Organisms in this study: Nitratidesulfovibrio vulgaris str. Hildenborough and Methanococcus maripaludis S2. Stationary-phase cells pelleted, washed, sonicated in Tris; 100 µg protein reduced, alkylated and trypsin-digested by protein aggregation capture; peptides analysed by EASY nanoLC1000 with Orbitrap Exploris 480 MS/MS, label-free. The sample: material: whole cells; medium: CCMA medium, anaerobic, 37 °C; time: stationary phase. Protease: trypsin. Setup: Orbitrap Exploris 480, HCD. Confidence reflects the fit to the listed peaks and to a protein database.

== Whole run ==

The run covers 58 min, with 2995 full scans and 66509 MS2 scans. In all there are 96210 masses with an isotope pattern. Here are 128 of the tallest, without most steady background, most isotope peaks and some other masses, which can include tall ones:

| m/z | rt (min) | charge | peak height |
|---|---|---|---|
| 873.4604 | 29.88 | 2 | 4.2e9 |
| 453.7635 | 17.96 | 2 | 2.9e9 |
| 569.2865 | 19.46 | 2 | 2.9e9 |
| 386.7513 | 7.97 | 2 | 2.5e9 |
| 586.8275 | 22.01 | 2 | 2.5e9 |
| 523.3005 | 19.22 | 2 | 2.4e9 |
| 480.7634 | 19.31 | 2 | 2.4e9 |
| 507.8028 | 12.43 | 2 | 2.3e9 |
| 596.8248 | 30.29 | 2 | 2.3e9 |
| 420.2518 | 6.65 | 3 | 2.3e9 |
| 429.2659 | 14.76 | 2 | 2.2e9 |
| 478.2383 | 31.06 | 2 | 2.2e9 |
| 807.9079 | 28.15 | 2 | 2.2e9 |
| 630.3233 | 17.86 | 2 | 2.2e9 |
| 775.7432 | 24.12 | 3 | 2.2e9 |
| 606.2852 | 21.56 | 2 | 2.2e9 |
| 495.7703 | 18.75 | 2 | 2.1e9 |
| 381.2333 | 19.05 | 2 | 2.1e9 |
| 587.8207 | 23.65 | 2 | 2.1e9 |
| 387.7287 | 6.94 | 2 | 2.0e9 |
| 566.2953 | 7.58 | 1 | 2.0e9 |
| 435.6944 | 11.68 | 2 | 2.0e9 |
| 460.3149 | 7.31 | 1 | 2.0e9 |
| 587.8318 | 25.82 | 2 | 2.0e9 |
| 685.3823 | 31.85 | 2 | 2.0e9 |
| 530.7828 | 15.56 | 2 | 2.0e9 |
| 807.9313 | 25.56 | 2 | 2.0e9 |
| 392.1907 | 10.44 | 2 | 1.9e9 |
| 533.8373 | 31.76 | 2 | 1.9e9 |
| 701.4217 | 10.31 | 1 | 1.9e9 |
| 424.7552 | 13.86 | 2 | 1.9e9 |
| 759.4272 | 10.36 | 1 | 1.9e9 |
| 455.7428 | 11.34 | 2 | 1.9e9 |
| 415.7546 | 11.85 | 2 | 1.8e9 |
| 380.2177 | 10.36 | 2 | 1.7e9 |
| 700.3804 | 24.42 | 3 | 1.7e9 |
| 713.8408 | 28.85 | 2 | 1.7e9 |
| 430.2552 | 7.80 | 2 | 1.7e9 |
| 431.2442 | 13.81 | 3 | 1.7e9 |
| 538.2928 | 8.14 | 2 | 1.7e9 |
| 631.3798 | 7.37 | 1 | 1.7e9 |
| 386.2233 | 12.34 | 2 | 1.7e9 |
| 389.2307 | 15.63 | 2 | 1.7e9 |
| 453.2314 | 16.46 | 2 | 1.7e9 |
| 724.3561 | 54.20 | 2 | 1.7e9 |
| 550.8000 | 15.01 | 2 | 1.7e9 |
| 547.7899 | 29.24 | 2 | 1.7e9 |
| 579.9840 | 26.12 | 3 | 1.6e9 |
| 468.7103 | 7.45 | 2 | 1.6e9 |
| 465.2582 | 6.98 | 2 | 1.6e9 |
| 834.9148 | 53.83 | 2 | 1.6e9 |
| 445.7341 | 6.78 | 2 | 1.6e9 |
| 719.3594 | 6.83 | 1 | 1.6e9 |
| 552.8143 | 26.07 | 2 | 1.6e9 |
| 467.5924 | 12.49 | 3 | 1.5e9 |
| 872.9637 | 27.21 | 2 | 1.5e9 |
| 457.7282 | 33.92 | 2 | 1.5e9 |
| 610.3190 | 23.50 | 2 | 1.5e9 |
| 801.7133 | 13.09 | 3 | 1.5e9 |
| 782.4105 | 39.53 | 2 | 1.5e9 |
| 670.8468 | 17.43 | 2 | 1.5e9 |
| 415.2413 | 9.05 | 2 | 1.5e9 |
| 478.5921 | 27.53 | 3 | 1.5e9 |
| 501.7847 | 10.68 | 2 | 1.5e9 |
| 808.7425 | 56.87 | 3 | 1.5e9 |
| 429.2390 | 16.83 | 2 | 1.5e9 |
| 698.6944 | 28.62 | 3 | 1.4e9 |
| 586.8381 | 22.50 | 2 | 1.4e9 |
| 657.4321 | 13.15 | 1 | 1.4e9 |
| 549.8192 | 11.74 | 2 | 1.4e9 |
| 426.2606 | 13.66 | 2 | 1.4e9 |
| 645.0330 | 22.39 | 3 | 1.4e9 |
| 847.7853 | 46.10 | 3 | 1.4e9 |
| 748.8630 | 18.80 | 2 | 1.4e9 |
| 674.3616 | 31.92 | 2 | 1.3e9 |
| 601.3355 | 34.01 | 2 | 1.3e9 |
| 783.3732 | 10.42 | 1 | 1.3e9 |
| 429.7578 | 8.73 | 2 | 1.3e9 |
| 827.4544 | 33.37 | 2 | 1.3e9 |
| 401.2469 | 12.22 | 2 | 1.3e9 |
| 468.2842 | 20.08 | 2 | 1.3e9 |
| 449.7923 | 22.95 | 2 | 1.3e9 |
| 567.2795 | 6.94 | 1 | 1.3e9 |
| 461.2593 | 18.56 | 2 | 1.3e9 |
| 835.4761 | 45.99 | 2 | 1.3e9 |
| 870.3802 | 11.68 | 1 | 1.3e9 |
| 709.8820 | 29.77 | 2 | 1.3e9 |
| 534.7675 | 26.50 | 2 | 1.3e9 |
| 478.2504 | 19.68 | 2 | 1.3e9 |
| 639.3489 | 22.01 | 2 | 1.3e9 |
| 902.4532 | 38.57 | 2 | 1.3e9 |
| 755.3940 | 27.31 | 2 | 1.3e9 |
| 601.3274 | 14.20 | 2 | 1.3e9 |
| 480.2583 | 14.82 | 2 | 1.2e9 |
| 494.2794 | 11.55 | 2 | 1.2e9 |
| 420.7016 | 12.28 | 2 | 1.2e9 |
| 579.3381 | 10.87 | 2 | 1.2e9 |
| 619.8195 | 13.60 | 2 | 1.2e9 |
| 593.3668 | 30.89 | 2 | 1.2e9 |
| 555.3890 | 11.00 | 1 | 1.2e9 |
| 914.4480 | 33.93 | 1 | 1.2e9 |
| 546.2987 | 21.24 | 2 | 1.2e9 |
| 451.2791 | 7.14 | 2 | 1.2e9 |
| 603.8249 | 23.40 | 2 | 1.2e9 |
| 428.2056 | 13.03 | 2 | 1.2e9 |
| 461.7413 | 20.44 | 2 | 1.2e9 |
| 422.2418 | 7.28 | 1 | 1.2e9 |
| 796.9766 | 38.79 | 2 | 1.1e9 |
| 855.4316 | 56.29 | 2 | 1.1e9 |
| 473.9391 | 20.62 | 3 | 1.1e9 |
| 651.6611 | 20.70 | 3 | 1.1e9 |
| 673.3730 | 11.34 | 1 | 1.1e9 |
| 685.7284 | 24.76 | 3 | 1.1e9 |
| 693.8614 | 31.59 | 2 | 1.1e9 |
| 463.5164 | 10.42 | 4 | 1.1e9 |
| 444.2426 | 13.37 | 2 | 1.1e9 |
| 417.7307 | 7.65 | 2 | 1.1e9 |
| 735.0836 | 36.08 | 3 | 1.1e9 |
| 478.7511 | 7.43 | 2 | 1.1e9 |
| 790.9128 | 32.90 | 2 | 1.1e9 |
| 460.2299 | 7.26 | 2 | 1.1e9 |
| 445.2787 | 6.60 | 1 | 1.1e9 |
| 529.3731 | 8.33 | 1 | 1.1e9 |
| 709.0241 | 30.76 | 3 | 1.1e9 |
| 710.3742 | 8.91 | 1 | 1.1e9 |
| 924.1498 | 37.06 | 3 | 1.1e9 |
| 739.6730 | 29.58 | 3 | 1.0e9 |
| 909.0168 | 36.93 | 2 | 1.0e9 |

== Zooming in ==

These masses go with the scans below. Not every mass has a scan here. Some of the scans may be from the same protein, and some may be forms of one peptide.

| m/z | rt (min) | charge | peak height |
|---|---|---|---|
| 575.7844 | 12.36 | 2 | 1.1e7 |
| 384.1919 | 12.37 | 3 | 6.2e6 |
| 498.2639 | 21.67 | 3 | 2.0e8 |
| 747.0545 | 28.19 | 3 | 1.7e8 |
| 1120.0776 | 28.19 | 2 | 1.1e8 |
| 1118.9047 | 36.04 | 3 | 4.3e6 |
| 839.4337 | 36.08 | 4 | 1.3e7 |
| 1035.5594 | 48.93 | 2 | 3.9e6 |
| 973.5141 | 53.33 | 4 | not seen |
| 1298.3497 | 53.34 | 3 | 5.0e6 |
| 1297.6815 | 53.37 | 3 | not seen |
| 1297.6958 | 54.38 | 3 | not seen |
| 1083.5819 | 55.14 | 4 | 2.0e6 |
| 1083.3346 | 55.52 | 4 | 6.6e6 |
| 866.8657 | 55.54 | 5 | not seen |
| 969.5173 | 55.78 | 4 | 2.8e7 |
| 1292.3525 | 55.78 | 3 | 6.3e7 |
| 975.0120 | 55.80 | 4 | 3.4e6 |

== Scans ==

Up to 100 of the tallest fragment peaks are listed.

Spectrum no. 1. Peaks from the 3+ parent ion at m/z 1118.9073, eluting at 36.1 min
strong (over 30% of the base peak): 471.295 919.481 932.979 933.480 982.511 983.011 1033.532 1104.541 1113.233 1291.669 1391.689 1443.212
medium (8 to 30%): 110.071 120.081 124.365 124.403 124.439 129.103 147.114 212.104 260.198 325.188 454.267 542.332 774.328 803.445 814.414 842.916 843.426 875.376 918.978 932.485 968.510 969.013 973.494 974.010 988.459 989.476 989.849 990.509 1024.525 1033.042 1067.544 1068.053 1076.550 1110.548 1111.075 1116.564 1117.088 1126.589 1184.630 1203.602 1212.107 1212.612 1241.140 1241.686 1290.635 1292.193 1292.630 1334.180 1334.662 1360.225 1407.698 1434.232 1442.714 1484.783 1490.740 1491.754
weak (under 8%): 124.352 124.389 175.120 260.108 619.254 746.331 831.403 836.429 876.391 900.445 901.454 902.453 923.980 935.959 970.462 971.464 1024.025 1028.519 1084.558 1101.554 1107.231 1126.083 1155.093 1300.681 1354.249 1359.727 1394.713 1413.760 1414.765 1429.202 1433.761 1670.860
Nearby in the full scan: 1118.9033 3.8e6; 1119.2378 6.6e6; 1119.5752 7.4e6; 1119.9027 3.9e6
Peak assignments: 147.11: y1; 260.20: y2; 471.30: y4; 542.33: y5; 803.45: y8; 932.49: y9; 1104.54: y11; 1203.60: y12; 1290.64: y13; 1391.69: y14; 1490.74: y15; 814.41: y16²⁺; 842.92: y17²⁺; 900.45: y18²⁺; 935.96: y19²⁺; 971.46: y20²⁺; 1084.56: y22²⁺; 1359.73: y27²⁺; 260.11: b3; 774.33: b7; 875.38: b8; 988.46: b9; 1116.56: b10; 1300.68: b12; 1413.76: b13; 1484.78: b14; 1670.86: b16; 932.98: b18²⁺; 982.51: b19²⁺; 1033.04: b20²⁺; 1076.55: b21²⁺; 1126.08: b22²⁺; 1212.11: b24²⁺; 1442.71: b29²⁺; 129.10: y1-H2O; 454.27: y4-NH3; 1111.08: y23-H2O²⁺; 619.25: b6-H2O; 970.46: b9-H2O; 923.98: b18-H2O²⁺; 973.49: b19-H2O²⁺; 974.01: b19-NH3²⁺; 1024.03: b20-H2O²⁺; 1024.53: b20-NH3²⁺; 1067.54: b21-H2O²⁺; 1068.05: b21-NH3²⁺; 1117.09: b22-H2O²⁺; 746.33: a7; 1113.23: p-NH3³⁺; 212.10: int. PN; 325.19: int. PNL; 110.07: imm. H; 120.08: imm. F; 933.48: b18²⁺ iso1; 983.01: b19²⁺ iso1; 1212.61: b24²⁺ iso1; 1414.77: b13 iso1; 1491.75: y15 iso1
Assignment: MGAETFHTLKALLAADGHVTSVGDEGGFAPNLK - 0.99
Source protein: Enolase (eno, Q72F92, Nitratidesulfovibrio vulgaris)

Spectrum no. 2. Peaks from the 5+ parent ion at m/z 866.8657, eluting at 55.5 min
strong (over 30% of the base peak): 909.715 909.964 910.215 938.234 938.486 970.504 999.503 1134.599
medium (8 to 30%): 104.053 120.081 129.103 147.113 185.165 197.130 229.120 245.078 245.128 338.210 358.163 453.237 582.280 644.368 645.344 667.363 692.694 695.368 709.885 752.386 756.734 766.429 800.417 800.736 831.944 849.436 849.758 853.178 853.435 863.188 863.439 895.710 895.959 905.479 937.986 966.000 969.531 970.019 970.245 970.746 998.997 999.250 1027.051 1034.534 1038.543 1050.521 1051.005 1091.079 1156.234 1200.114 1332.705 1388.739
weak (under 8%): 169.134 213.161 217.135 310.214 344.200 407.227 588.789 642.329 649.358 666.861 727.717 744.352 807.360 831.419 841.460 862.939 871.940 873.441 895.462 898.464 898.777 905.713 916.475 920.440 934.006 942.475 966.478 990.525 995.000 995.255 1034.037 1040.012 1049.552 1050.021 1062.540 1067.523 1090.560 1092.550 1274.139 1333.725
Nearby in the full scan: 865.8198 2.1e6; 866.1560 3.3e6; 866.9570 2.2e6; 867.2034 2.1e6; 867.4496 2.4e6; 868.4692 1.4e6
Peak assignments: 644.37: y12²⁺; 709.89: y13²⁺; 766.43: y14²⁺; 831.94: y15²⁺; 905.48: y16²⁺; 970.02: y17²⁺; 1034.04: y18²⁺; 1090.56: y19²⁺; 213.16: b2; 310.21: b3; 185.17: a2; 104.05: imm. M; 120.08: imm. F; 1034.53: y18²⁺ iso1
Assignment: VLPVPLMNIINGGAHAPNNLDIQEFMIMPIGAATFRDALR - 0.90
Source protein: Enolase (eno, Q72F92, Nitratidesulfovibrio vulgaris)

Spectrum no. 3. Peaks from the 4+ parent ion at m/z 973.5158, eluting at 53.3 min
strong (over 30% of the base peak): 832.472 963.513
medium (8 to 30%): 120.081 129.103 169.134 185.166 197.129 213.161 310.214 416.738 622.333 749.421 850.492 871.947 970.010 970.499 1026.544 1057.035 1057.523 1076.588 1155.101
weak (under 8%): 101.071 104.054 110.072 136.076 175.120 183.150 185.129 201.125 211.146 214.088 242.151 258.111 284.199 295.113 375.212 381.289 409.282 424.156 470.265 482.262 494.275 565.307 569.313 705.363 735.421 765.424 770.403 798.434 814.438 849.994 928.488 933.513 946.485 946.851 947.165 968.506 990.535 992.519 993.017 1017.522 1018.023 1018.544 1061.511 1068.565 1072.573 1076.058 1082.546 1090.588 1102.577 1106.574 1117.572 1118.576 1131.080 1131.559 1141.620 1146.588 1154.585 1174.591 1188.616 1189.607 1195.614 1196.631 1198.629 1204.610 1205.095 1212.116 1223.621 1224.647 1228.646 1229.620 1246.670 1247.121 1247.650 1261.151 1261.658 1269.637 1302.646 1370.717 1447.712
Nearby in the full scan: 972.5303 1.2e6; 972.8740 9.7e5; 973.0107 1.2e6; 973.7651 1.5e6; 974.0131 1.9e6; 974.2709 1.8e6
Peak assignments: 175.12: y1; 494.28: y4; 565.31: y5; 622.33: y6; 735.42: y7; 832.47: y8; 416.74: y8²⁺; 963.51: y9; 482.26: y9²⁺; 1076.59: y10; 1223.62: y11; 1370.72: y12; 213.16: b2; 310.21: b3; 409.28: b4; 1018.54: b20²⁺; 1076.06: b21²⁺; 1196.63: b23²⁺; 1261.15: b24²⁺; 946.49: y9-NH3; 1174.59: y21-NH3²⁺; 185.17: a2; 381.29: a4; 169.13: int. PV-CO; 183.15: int. LP-CO; 197.13: int. PV; 211.15: int. LP; 242.15: int. IQ; 258.11: int. QE; 295.11: int. FM(+15.99); 424.16: int. EFM(+15.99); 470.27: int. LDIQ; 569.31: int. PLMNI; 101.07: imm. Q; 104.05: imm. M; 110.07: imm. H; 120.08: imm. F; 1261.66: b24²⁺ iso1
Assignment: VLPVPLMNIINGGAHAPNNLDIQEFM(+15.99)IMPIGAATFR - 0.55; VLPVPLM(+15.99)NIINGGAHAPNNLDIQEFMIMPIGAATFR - 0.35
These differ only in where the modification sits.
Source protein: Enolase (eno, Q72F92, Nitratidesulfovibrio vulgaris)

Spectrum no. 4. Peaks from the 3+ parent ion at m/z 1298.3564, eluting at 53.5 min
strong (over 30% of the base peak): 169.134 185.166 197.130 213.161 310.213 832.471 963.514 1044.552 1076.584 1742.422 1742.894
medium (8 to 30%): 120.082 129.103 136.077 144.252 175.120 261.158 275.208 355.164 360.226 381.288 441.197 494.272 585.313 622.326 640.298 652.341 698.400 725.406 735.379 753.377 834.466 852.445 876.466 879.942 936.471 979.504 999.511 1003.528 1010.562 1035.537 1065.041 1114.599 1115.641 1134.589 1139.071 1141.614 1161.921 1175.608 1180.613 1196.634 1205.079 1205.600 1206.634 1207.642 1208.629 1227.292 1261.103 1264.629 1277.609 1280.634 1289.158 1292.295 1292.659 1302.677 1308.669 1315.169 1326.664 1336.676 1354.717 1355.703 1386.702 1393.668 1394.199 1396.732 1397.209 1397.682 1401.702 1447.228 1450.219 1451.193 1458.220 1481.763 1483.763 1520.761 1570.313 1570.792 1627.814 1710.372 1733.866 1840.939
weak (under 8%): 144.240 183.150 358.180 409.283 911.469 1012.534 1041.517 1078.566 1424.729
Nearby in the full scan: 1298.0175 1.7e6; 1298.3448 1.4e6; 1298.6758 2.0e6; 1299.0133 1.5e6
Peak assignments: 175.12: y1; 494.27: y4; 622.33: y6; 832.47: y8; 963.51: y9; 1076.58: y10; 1207.64: y11; 1354.72: y12; 1483.76: y13; 1336.68: y25²⁺; 1393.67: y26²⁺; 1450.22: y27²⁺; 1227.29: y34³⁺; 213.16: b2; 310.21: b3; 409.28: b4; 911.47: y16-H2O²⁺; 1733.87: y32-NH3²⁺; 1196.63: b23-NH3²⁺; 1570.31: b29-H2O²⁺; 1570.79: b29-NH3²⁺; 185.17: a2; 381.29: a4; 358.18: int. PLM(+15.99); 585.31: int. PLM(+15.99)NI; 120.08: imm. F
Assignment: VLPVPLM(+15.99)NIINGGAHAPNN(+0.98)LDIQEFMIMPIGAATFR as its M+1 isotope - 0.30; VLPVPLM(+15.99)NIINGGAHAPN(+0.98)NLDIQEFMIMPIGAATFR as its M+1 isotope - 0.25; VLPVPLM(+15.99)NIIN(+0.98)GGAHAPNNLDIQEFMIMPIGAATFR as its M+1 isotope - 0.20; VLPVPLM(+15.99)NIINGGAHAPNNLDIQ(+0.98)EFMIMPIGAATFR as its M+1 isotope - 0.05
Source protein: Enolase (eno, Q72F92, Nitratidesulfovibrio vulgaris)

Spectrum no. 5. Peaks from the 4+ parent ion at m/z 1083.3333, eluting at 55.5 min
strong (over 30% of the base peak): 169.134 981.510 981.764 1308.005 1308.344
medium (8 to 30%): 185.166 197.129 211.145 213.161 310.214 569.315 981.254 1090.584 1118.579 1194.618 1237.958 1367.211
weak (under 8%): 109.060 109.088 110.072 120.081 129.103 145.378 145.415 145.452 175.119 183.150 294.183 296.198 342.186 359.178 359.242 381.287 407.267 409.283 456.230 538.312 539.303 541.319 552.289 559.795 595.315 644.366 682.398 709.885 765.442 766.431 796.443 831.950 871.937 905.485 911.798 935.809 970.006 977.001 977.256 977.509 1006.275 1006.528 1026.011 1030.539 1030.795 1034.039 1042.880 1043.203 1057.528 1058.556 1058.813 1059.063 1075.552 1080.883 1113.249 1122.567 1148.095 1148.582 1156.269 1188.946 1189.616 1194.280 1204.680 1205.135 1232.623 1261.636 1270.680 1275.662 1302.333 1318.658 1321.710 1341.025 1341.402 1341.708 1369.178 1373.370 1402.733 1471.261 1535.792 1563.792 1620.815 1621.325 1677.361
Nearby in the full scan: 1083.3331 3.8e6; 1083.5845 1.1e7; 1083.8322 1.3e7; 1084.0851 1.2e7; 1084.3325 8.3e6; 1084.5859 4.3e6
Same neutral mass as scan 2, in a different charge state and at about the same time. Recurring here: scan 2's y12²⁺, y13²⁺, y14²⁺, y15²⁺, y16²⁺, y17²⁺, y18²⁺ and y19²⁺.
Peak assignments: 175.12: y1; 359.24: y3; 539.30: y10²⁺; 644.37: y12²⁺; 709.89: y13²⁺; 766.43: y14²⁺; 831.95: y15²⁺; 905.49: y16²⁺; 970.01: y17²⁺; 1034.04: y18²⁺; 1090.58: y19²⁺; 1148.10: y20²⁺; 1261.64: y22²⁺; 1318.66: y23²⁺; 1367.21: y24²⁺; 911.80: y24³⁺; 1402.73: y25²⁺; 1471.26: y26²⁺; 1563.79: y29²⁺; 1042.88: y29³⁺; 1620.82: y30²⁺; 1080.88: y30³⁺; 1677.36: y31²⁺; 1118.58: y31³⁺; 1156.27: y32³⁺; 1194.28: y33³⁺; 1237.96: y34³⁺; 1275.66: y35³⁺; 1308.01: y36³⁺; 1341.03: y37³⁺; 1373.37: y38³⁺; 1058.56: y39⁴⁺; 213.16: b2; 310.21: b3; 409.28: b4; 1270.68: y12-NH3; 185.17: a2; 381.29: a4; 294.18: int. PVP; 342.19: int. PLM; 359.18: int. LMN; 407.27: int. LPVP; 456.23: int. PLMN; 538.31: int. PVPLM; 569.32: int. PLMNI; 682.40: int. PLMNII; 110.07: imm. H; 120.08: imm. F; 1058.81: y39⁴⁺ iso1; 1059.06: y39⁴⁺ iso2; 1194.62: y33³⁺ iso1; 1308.34: y36³⁺ iso1; 1621.33: y30²⁺ iso1
Assignment: VLPVPLMNIINGGAHAPNNLDIQEFMIMPIGAATFRDALR - 0.99
Source protein: Enolase (eno, Q72F92, Nitratidesulfovibrio vulgaris)

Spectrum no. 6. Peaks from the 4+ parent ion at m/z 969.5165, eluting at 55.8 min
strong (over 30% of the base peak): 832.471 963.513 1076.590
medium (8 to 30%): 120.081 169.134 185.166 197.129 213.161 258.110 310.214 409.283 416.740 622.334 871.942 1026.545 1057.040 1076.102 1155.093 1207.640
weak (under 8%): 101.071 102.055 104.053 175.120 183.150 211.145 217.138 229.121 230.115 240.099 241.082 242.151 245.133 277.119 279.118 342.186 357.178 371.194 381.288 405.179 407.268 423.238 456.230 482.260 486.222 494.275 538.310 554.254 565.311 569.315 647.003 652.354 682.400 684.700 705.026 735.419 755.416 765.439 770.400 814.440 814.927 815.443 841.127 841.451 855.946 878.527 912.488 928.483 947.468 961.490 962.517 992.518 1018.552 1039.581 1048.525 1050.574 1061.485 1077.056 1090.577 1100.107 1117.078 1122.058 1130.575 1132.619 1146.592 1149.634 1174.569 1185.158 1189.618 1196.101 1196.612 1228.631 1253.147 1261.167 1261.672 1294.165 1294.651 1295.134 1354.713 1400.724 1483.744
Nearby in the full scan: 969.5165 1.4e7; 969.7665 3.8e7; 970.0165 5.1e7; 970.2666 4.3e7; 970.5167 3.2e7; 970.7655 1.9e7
Relative to scan 2, the neutral mass is about 455.26 Da lighter. Shared peaks include scan 2's b2 and b3. Shifted by that mass, divided by the ion's charge: scan 2's y12²⁺ to 416.74 (y8²⁺ here), y13²⁺ to 482.26 (y9²⁺ here).
Peak assignments: 175.12: y1; 423.24: y3; 494.28: y4; 565.31: y5; 622.33: y6; 735.42: y7; 832.47: y8; 416.74: y8²⁺; 963.51: y9; 482.26: y9²⁺; 1076.59: y10; 1207.64: y11; 1354.71: y12; 1483.74: y13; 213.16: b2; 310.21: b3; 409.28: b4; 1132.62: b22²⁺; 1261.17: b24²⁺; 815.44: y8-NH3; 1189.62: y11-H2O; 1130.58: y20-H2O²⁺; 755.42: b15-NH3²⁺; 185.17: a2; 381.29: a4; 169.13: int. PV-CO; 183.15: int. LP-CO; 197.13: int. PV; 211.15: int. LP; 217.14: int. LM-CO; 229.12: int. LD; 230.12: int. QE-CO; 240.10: int. QE-H2O; 242.15: int. IQ; 245.13: int. LM; 258.11: int. QE; 277.12: int. EF; 279.12: int. FM; 342.19: int. PLM; 357.18: int. DIQ; 371.19: int. IQE; 405.18: int. QEF; 407.27: int. LPVP; 456.23: int. PLMN; 486.22: int. DIQE; 538.31: int. PVPLM; 569.32: int. PLMNI; 652.35: int. PVPLMN; 682.40: int. PLMNII; 101.07: imm. Q; 102.06: imm. E; 104.05: imm. M; 120.08: imm. F; 1261.67: b24²⁺ iso1
Assignment: VLPVPLMNIINGGAHAPNNLDIQEFMIMPIGAATFR - 0.90
Source protein: Enolase (eno, Q72F92, Nitratidesulfovibrio vulgaris)

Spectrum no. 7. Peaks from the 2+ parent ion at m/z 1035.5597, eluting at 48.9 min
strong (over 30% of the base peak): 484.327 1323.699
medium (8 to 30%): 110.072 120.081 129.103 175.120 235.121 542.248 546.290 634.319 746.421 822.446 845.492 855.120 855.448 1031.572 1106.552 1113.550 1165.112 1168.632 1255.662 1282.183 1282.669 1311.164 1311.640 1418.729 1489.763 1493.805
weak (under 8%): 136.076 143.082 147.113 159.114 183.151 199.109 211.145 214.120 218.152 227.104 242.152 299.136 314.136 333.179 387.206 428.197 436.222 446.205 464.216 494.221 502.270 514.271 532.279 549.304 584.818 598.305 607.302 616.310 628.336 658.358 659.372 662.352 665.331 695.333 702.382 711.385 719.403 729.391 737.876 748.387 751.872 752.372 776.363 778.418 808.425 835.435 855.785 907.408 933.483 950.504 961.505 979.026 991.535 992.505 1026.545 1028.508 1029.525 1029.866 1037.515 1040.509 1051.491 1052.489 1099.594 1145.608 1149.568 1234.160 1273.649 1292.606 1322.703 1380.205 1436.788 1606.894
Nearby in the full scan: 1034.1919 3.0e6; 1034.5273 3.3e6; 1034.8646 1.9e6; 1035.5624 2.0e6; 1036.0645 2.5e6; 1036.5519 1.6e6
Peak assignments: 147.11: y1; 218.15: y2; 333.18: y3; 546.29: y6; 659.37: y7; 822.45: y8; 950.50: y9; 1113.55: y10; 1323.70: y12; 662.35: y12²⁺; 1436.79: y13; 1493.81: y14; 1606.89: y15; 143.08: b2; 464.22: b5; 634.32: b7; 129.10: y1-H2O; 933.48: y9-NH3; 991.54: y19-NH3²⁺; 299.14: b4-H2O; 446.21: b5-H2O; 616.31: b7-H2O; 729.39: b8-H2O; 436.22: a5; 1026.55: p-H2O²⁺; 214.12: int. GGV; 502.27: int. PLYQ; 665.33: int. PLYQY; 778.42: int. PLYQYL; 120.08: imm. F; 136.08: imm. Y
Assignment: AASSFLGLPLYQYLGGVN(+0.98)AK - 0.99
Source protein: Enolase (eno, Q72F92, Nitratidesulfovibrio vulgaris)

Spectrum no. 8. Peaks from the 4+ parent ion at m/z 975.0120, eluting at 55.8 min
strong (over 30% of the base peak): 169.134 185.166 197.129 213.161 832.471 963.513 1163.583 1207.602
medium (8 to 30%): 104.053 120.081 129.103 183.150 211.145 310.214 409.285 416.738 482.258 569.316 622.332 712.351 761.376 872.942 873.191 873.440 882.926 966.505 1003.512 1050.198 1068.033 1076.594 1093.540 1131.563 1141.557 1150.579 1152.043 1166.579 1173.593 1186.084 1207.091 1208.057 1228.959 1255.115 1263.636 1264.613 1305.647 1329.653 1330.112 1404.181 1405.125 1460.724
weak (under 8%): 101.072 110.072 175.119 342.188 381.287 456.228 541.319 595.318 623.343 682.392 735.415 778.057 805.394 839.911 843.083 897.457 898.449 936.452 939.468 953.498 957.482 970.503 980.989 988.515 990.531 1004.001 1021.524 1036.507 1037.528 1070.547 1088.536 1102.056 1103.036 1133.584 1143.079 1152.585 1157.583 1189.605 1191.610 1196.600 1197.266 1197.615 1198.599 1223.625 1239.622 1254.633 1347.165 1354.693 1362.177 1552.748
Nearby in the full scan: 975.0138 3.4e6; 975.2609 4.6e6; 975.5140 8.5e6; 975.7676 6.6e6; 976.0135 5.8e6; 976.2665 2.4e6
Relative to scan 6, the neutral mass is about 21.98 Da heavier. The peaks in common include that scan's y6, y7, y8, y8²⁺, y9, y9²⁺, y10 and y12.
Peak assignments: 175.12: y1; 622.33: y6; 735.42: y7; 832.47: y8; 416.74: y8²⁺; 963.51: y9; 482.26: y9²⁺; 1076.59: y10; 1354.69: y12; 1102.06: y19²⁺; 1150.58: y20²⁺; 1186.08: y21²⁺; 1254.63: y22²⁺; 1347.17: y25²⁺; 898.45: y25³⁺; 1404.18: y26²⁺; 936.45: y26³⁺; 1460.72: y27²⁺; 1093.54: y30³⁺; 1163.58: y32³⁺; 1196.60: y33³⁺; 1228.96: y34³⁺; 213.16: b2; 310.21: b3; 409.29: b4; 595.32: y11-H2O²⁺; 1036.51: y18-NH3²⁺; 1141.56: y20-H2O²⁺; 953.50: b19-NH3²⁺; 1263.64: b24-NH3²⁺; 185.17: a2; 381.29: a4; 970.50: p-H2O⁴⁺; 169.13: int. PV-CO; 183.15: int. LP-CO; 197.13: int. PV; 211.15: int. LP; 342.19: int. PLM; 456.23: int. PLMN; 569.32: int. PLMNI; 101.07: imm. Q; 104.05: imm. M; 110.07: imm. H; 120.08: imm. F
Assignment: VLPVPLMNIINGGAHAPNNLDIQEFMIMPIGAATFR + a sodium ion in place of a proton (+21.982 Da) (site open) - 0.90
Source protein: Enolase (eno, Q72F92, Nitratidesulfovibrio vulgaris)

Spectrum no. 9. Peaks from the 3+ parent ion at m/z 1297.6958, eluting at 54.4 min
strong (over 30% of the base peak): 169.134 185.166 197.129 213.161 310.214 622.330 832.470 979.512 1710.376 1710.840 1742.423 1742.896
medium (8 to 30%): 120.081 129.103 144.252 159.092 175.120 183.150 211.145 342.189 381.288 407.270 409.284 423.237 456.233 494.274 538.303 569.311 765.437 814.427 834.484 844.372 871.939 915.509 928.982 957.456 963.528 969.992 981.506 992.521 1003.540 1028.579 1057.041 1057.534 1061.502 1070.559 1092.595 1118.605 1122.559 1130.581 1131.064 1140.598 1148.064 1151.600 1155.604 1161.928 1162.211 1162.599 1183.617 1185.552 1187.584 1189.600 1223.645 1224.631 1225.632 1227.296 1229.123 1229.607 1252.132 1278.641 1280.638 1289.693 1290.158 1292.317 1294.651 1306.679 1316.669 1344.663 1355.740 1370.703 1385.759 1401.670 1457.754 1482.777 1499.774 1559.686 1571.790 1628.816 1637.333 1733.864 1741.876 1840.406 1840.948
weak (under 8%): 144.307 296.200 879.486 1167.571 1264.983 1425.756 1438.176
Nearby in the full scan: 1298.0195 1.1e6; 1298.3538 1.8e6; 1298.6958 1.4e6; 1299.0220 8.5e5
Compared with scan 6, this peptide measures about 16.03 Da heavier. The peaks in common include that scan's b2, b3, b4, y1, y3, y4, y6 and y8. Shifted by that mass: that scan's y10 to 1092.60, y11 to 1223.65.
Peak assignments: 175.12: y1; 423.24: y3; 494.27: y4; 622.33: y6; 832.47: y8; 979.51: y9; 1092.60: y10; 1223.65: y11; 1370.70: y12; 1741.88: y32²⁺; 213.16: b2; 310.21: b3; 409.28: b4; 915.51: y9-CH4SO; 1278.64: y23-NH3²⁺; 185.17: a2; 381.29: a4; 342.19: int. PLM; 407.27: int. LPVP; 456.23: int. PLMN; 569.31: int. PLMNI; 120.08: imm. F
Assignment: VLPVPLMNIINGGAHAPNNLDIQEFMIM(+15.99)PIGAATFR - 0.90
Source protein: Enolase (eno, Q72F92, Nitratidesulfovibrio vulgaris)

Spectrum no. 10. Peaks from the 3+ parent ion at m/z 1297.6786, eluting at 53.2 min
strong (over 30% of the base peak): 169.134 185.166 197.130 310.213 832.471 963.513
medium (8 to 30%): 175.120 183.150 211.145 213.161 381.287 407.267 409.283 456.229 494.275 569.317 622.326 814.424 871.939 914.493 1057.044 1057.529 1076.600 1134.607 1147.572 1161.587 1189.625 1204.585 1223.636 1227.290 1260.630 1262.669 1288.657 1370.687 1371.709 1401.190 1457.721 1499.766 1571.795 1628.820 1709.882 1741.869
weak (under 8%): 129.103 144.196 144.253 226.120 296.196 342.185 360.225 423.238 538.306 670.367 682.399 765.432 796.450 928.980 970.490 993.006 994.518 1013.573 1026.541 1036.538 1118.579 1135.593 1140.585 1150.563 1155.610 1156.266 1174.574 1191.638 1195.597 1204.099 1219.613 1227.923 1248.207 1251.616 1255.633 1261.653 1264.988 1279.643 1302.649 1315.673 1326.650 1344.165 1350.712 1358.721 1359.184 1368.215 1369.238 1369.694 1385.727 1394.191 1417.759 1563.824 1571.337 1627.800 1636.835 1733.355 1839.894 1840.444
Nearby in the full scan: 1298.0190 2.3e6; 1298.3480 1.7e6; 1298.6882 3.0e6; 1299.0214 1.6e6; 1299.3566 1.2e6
The same precursor as scan 9. A modification may sit on another residue here, which would move the fragments between the two sites. Recurring here: that scan's y1, y3, y4, y6, y8, y11, y12 and y32²⁺.
Peak assignments: 175.12: y1; 423.24: y3; 494.28: y4; 622.33: y6; 832.47: y8; 963.51: y9; 1076.60: y10; 1223.64: y11; 1370.69: y12; 1499.77: y13; 1627.80: y14; 1147.57: y20²⁺; 1251.62: y22²⁺; 1344.17: y25²⁺; 1401.19: y26²⁺; 1457.72: y27²⁺; 1636.84: y30²⁺; 1741.87: y32²⁺; 213.16: b2; 310.21: b3; 409.28: b4; 1174.57: y21-NH3²⁺; 1709.88: y32-CH4SO²⁺; 1733.36: y32-NH3²⁺; 185.17: a2; 381.29: a4; 169.13: int. PV-CO; 183.15: int. LP-CO; 197.13: int. PV; 211.15: int. LP; 342.19: int. PLM; 407.27: int. LPVP; 456.23: int. PLMN; 538.31: int. PVPLM; 569.32: int. PLMNI; 682.40: int. PLMNII
Assignment: VLPVPLMNIINGGAHAPNNLDIQEFM(+15.99)IMPIGAATFR - 0.99
Source protein: Enolase (eno, Q72F92, Nitratidesulfovibrio vulgaris)

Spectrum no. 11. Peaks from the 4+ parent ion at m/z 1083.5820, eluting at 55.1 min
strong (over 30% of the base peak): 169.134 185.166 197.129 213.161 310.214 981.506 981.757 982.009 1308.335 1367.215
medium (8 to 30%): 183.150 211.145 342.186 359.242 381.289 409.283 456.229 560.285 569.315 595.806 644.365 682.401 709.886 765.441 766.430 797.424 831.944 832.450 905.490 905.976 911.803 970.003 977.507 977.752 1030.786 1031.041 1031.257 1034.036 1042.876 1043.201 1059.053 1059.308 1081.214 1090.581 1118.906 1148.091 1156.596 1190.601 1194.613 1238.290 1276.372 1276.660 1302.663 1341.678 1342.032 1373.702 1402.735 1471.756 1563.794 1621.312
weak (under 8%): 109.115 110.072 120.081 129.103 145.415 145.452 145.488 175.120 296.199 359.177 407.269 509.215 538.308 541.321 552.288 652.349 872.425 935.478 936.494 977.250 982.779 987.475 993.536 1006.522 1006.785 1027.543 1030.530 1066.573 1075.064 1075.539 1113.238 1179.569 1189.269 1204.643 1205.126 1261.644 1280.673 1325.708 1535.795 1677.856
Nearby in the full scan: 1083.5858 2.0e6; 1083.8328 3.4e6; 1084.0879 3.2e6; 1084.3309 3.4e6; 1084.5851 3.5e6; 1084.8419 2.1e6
Compared with scan 5, the neutral mass is about 0.99 Da heavier. Recurring here: scan 5's y18²⁺, y19²⁺, y20²⁺, y24²⁺, y24³⁺, y25²⁺, y29²⁺ and y29³⁺. Moved by the same mass, divided by the ion's charge: scan 5's y30²⁺ to 1621.31, y30³⁺ to 1081.21, y31²⁺ to 1677.86, y31³⁺ to 1118.91, y32³⁺ to 1156.60.
Peak assignments: 175.12: y1; 359.24: y3; 644.37: y12²⁺; 709.89: y13²⁺; 766.43: y14²⁺; 831.94: y15²⁺; 970.00: y17²⁺; 1034.04: y18²⁺; 1090.58: y19²⁺; 1148.09: y20²⁺; 1204.64: y21²⁺; 1367.22: y24²⁺; 911.80: y24³⁺; 1402.74: y25²⁺; 935.48: y25³⁺; 1563.79: y29²⁺; 1042.88: y29³⁺; 1621.31: y30²⁺; 1081.21: y30³⁺; 1677.86: y31²⁺; 1118.91: y31³⁺; 1156.60: y32³⁺; 1194.61: y33³⁺; 1238.29: y34³⁺; 1308.34: y36³⁺; 1373.70: y38³⁺; 1030.53: y38⁴⁺; 213.16: b2; 310.21: b3; 409.28: b4; 905.49: b18²⁺; 185.17: a2; 381.29: a4; 342.19: int. PLM; 359.18: int. LMN; 407.27: int. LPVP; 456.23: int. PLMN; 538.31: int. PVPLM; 569.32: int. PLMNI; 652.35: int. PVPLMN; 682.40: int. PLMNII; 110.07: imm. H; 120.08: imm. F; 832.45: y15²⁺ iso1; 1030.79: y38⁴⁺ iso1; 1031.04: y38⁴⁺ iso2; 1043.20: y29³⁺ iso1
Assignment: VLPVPLMNIIN(+0.98)GGAHAPNNLDIQEFMIMPIGAATFRDALR - 0.80; VLPVPLMNIINGGAHAPNNLDIQEFMIMPIGAATFRDALR as its M+1 isotope - 0.15
The extra dalton could be deamidation or an isotope peak.
Source protein: Enolase (eno, Q72F92, Nitratidesulfovibrio vulgaris)

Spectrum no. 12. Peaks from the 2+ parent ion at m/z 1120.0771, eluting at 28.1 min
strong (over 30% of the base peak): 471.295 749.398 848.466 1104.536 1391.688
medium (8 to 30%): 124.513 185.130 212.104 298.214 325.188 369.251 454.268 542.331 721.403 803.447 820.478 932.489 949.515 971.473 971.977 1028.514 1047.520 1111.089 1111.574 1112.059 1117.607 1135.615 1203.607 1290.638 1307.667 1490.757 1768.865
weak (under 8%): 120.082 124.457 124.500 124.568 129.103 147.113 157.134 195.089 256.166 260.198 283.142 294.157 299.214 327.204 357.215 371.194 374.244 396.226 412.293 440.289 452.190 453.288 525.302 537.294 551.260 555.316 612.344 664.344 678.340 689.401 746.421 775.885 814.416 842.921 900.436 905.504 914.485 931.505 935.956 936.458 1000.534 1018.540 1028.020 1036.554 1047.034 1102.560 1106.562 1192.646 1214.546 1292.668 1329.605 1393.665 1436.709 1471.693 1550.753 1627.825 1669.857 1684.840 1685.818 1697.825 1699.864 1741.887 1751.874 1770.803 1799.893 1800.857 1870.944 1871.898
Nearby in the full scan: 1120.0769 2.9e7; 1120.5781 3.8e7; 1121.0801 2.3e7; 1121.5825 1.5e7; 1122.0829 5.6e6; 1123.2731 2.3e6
Relative to scan 1, this peptide measures about 1115.56 Da lighter. Recurring here: that scan's y13, y14, y15, y16²⁺, y17²⁺, y18²⁺, y19²⁺ and y20²⁺.
Peak assignments: 147.11: y1; 260.20: y2; 374.24: y3; 471.30: y4; 542.33: y5; 689.40: y6; 746.42: y7; 803.45: y8; 932.49: y9; 1047.52: y10; 1104.54: y11; 1203.61: y12; 1290.64: y13; 1391.69: y14; 1490.76: y15; 1627.83: y16; 814.42: y16²⁺; 1684.84: y17; 842.92: y17²⁺; 900.44: y18²⁺; 935.96: y19²⁺; 971.47: y20²⁺; 1028.02: y21²⁺; 185.13: b2; 298.21: b3; 369.25: b4; 440.29: b5; 555.32: b6; 612.34: b7; 749.40: b8; 848.47: b9; 949.52: b10; 1036.55: b11; 1135.62: b12; 1192.65: b13; 1307.67: b14; 1436.71: b15; 1550.75: b17; 775.89: b17²⁺; 1697.83: b18; 1768.87: b19; 1047.03: b22²⁺; 129.10: y1-H2O; 357.22: y3-NH3; 453.29: y4-H2O; 454.27: y4-NH3; 525.30: y5-NH3; 914.49: y9-H2O; 931.51: b10-H2O; 1018.54: b11-H2O; 1117.61: b12-H2O; 157.13: a2; 412.29: a5; 721.40: a8; 1111.57: p-NH3²⁺; 195.09: int. GH; 212.10: int. PN; 256.17: int. LAA; 283.14: int. APN; 294.16: int. GHV; 325.19: int. PNL; 371.19: int. LAAD; 396.23: int. APNL; 120.08: imm. F; 936.46: y19²⁺ iso1; 971.98: y20²⁺ iso1; 1028.51: y21²⁺ iso1
Assignment: ALLAADGHVTSVGDEGGFAPNLK - 0.99
Source protein: Enolase (eno, Q72F92, Nitratidesulfovibrio vulgaris)

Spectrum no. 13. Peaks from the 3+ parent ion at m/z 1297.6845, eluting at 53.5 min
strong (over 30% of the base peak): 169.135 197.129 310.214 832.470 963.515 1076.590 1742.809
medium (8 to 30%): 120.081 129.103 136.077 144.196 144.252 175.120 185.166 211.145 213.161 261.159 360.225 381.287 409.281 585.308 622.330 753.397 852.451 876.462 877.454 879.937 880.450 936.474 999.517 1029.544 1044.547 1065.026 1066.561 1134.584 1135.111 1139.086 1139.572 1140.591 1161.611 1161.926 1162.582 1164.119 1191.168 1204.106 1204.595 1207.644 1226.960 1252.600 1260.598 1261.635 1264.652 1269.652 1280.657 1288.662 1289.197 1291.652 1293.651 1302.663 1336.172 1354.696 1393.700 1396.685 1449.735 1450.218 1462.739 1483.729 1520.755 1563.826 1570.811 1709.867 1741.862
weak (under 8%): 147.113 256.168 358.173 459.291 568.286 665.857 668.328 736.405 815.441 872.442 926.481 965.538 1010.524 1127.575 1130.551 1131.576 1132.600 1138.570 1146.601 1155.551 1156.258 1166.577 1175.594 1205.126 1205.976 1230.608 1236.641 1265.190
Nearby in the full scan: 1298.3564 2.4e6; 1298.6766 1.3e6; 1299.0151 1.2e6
The same precursor as scan 10 and at about the same time. A modification may sit on another residue here, which would move the fragments between the two sites. Recurring here: scan 10's b3, b4, y1, y6, y8, y9, y10 and y32²⁺.
Peak assignments: 175.12: y1; 622.33: y6; 832.47: y8; 963.52: y9; 1076.59: y10; 1207.64: y11; 1354.70: y12; 1483.73: y13; 1139.57: y20²⁺; 1336.17: y25²⁺; 1449.74: y27²⁺; 1741.86: y32²⁺; 1226.96: y34³⁺; 1264.65: y35³⁺; 213.16: b2; 310.21: b3; 409.28: b4; 1140.59: b22²⁺; 815.44: y8-NH3; 1130.55: y20-H2O²⁺; 1166.58: y21-NH3²⁺; 1709.87: y32-CH4SO²⁺; 185.17: a2; 381.29: a4; 1291.65: p-H2O³⁺; 585.31: int. PLM(+15.99)NI; 120.08: imm. F
Assignment: VLPVPLM(+15.99)NIINGGAHAPNNLDIQEFMIMPIGAATFR - 0.90
Source protein: Enolase (eno, Q72F92, Nitratidesulfovibrio vulgaris)

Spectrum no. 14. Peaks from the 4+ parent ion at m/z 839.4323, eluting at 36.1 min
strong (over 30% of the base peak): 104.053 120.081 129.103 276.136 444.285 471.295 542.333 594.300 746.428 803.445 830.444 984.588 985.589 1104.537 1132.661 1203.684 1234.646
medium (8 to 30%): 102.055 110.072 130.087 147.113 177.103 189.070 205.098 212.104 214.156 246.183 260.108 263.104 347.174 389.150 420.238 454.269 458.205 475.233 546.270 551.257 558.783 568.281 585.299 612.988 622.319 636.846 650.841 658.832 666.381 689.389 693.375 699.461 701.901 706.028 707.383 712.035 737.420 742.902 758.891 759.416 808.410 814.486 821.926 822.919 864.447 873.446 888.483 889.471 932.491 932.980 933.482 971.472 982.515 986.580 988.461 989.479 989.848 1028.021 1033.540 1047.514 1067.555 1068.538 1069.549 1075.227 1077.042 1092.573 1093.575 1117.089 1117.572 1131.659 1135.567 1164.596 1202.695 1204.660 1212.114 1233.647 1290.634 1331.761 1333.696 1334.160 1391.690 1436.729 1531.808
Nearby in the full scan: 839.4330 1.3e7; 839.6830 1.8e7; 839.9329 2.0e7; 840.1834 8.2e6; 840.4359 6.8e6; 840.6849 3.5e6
The same neutral mass as scan 1, in a different charge state and at about the same time. The peaks in common include scan 1's y4, y5, y8, y9, y11, y13, y14 and y20²⁺.
Peak assignments: 147.11: y1; 471.30: y4; 542.33: y5; 746.43: y7; 803.45: y8; 932.49: y9; 1047.51: y10; 1104.54: y11; 1290.63: y13; 1391.69: y14; 971.47: y20²⁺; 1028.02: y21²⁺; 1075.23: y32³⁺; 189.07: b2; 260.11: b3; 389.15: b4; 988.46: b9; 558.78: b10²⁺; 594.30: b11²⁺; 650.84: b12²⁺; 707.38: b13²⁺; 742.90: b14²⁺; 864.45: b17²⁺; 932.98: b18²⁺; 622.32: b18³⁺; 982.52: b19²⁺; 1212.11: b24²⁺; 808.41: b24³⁺; 129.10: y1-H2O; 130.09: y1-NH3; 454.27: y4-NH3; 585.30: b11-H2O²⁺; 1067.56: b21-H2O²⁺; 1117.09: b22-H2O²⁺; 1117.57: b22-NH3²⁺; 177.10: int. GF-CO; 205.10: int. GF; 212.10: int. PN; 276.14: int. GFA; 102.06: imm. E; 104.05: imm. M; 110.07: imm. H; 120.08: imm. F; 933.48: b18²⁺ iso1
Assignment: MGAETFHTLKALLAADGHVTSVGDEGGFAPNLK - 0.99
Source protein: Enolase (eno, Q72F92, Nitratidesulfovibrio vulgaris)

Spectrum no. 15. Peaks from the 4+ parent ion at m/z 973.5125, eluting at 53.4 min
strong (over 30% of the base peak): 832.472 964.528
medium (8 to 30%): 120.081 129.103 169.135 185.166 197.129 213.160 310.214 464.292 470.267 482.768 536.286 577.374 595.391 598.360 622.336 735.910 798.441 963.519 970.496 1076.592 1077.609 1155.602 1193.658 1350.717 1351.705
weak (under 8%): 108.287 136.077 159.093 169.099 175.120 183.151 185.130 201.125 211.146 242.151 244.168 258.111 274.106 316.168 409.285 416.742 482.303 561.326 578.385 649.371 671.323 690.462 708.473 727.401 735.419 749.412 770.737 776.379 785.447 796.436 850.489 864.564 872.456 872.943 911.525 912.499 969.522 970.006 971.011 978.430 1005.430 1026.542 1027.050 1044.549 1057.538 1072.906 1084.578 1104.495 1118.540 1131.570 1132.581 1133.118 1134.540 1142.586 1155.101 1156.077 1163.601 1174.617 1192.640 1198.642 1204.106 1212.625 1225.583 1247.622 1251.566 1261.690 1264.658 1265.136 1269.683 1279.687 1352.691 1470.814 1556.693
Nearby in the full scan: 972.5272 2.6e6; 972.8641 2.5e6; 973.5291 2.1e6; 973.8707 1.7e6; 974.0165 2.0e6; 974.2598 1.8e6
Peak assignments: 175.12: y1; 622.34: y6; 735.42: y7; 832.47: y8; 416.74: y8²⁺; 963.52: y9; 1076.59: y10; 1264.66: y35³⁺; 213.16: b2; 310.21: b3; 409.29: b4; 1352.69: y12-H2O; 185.17: a2; 242.15: int. IGA; 470.27: int. LDIQ; 120.08: imm. F
Assignment: VLPVPLMNIINGGAHAPNNLDIQEFM(+15.99)IMPIGAATFR - 0.45; VLPVPLM(+15.99)NIINGGAHAPNNLDIQEFMIMPIGAATFR - 0.45
These differ only in where the modification sits.
Source protein: Enolase (eno, Q72F92, Nitratidesulfovibrio vulgaris)
Probably co-isolated: LSAPLILGVGTGENFVASDIPAFLPYTR (3+, m/z 973.54): 201.13: b2; 482.30: b5; 536.29: y4; 649.37: y5; 708.47: b7; 796.44: y6; 864.56: b9; 964.53: y8; 1077.61: y9; 1192.64: y10; 1350.72: y12

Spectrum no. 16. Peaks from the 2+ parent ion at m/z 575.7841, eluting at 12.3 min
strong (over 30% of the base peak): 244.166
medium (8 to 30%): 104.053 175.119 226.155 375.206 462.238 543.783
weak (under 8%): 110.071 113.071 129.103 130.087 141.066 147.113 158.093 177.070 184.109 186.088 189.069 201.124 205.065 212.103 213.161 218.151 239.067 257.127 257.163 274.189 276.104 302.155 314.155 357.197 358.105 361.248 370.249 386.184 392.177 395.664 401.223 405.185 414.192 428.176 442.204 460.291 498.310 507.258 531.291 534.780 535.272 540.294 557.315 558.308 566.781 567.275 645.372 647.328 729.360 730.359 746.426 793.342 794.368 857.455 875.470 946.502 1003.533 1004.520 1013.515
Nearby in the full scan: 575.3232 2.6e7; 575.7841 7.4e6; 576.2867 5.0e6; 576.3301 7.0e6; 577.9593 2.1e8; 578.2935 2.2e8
Peak assignments: 147.11: y1; 361.25: y3; 498.31: y4; 645.37: y5; 746.43: y6; 875.47: y7; 946.50: y8; 1003.53: y9; 205.07: b2; 276.10: b3; 395.66: b7²⁺; 129.10: y1-H2O; 130.09: y1-NH3; 857.46: y7-H2O; 141.07: b2-CH4SO; 212.10: b3-CH4SO; 177.07: a2; 543.78: p-CH4SO²⁺; 566.78: p-H2O²⁺; 567.28: p-NH3²⁺; 386.18: int. TFH; 104.05: imm. M; 110.07: imm. H
Assignment: M(+15.99)GAETFHTLK - 0.99
Source protein: Enolase (eno, Q72F92, Nitratidesulfovibrio vulgaris)

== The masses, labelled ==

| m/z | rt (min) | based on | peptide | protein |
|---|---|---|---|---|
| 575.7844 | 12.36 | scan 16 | M(+15.99)GAETFHTLK | eno |
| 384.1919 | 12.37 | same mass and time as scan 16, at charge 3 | M(+15.99)GAETFHTLK | eno |
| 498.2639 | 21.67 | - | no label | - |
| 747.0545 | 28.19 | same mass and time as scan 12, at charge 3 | ALLAADGHVTSVGDEGGFAPNLK | eno |
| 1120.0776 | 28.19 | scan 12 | ALLAADGHVTSVGDEGGFAPNLK | eno |
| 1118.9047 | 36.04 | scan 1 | MGAETFHTLKALLAADGHVTSVGDEGGFAPNLK | eno |
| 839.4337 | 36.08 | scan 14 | MGAETFHTLKALLAADGHVTSVGDEGGFAPNLK | eno |
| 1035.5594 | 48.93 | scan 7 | AASSFLGLPLYQYLGGVN(+0.98)AK | eno |
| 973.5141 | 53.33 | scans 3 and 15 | VLPVPLMNIINGGAHAPNNLDIQEFM(+15.99)IMPIGAATFR (site uncertain) | eno |
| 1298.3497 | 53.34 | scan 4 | VLPVPLM(+15.99)NIINGGAHAPNN(+0.98)LDIQEFMIMPIGAATFR as its M+1 isotope (uncertain) | eno |
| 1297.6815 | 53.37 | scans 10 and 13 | VLPVPLMNIINGGAHAPNNLDIQEFM(+15.99)IMPIGAATFR | eno |
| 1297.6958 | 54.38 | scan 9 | VLPVPLMNIINGGAHAPNNLDIQEFMIM(+15.99)PIGAATFR | eno |
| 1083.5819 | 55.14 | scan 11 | VLPVPLMNIIN(+0.98)GGAHAPNNLDIQEFMIMPIGAATFRDALR (uncertain) | eno |
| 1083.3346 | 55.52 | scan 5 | VLPVPLMNIINGGAHAPNNLDIQEFMIMPIGAATFRDALR | eno |
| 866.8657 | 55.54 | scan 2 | VLPVPLMNIINGGAHAPNNLDIQEFMIMPIGAATFRDALR | eno |
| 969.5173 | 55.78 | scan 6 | VLPVPLMNIINGGAHAPNNLDIQEFMIMPIGAATFR | eno |
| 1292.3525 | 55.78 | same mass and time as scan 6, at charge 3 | VLPVPLMNIINGGAHAPNNLDIQEFMIMPIGAATFR | eno |
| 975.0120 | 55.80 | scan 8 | VLPVPLMNIINGGAHAPNNLDIQEFMIMPIGAATFR, carrying a sodium ion in place of a proton (+21.982 Da) at an undetermined site | eno |

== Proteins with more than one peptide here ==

- Scans 1, 2, 3, 4, 5, 6, 7, 8, 9, 10, 11, 12, 13, 14, 15 and 16: 6 peptides of Enolase (eno, Q72F92, Nitratidesulfovibrio vulgaris). These scans cover residues 121-213 of its 437 residues.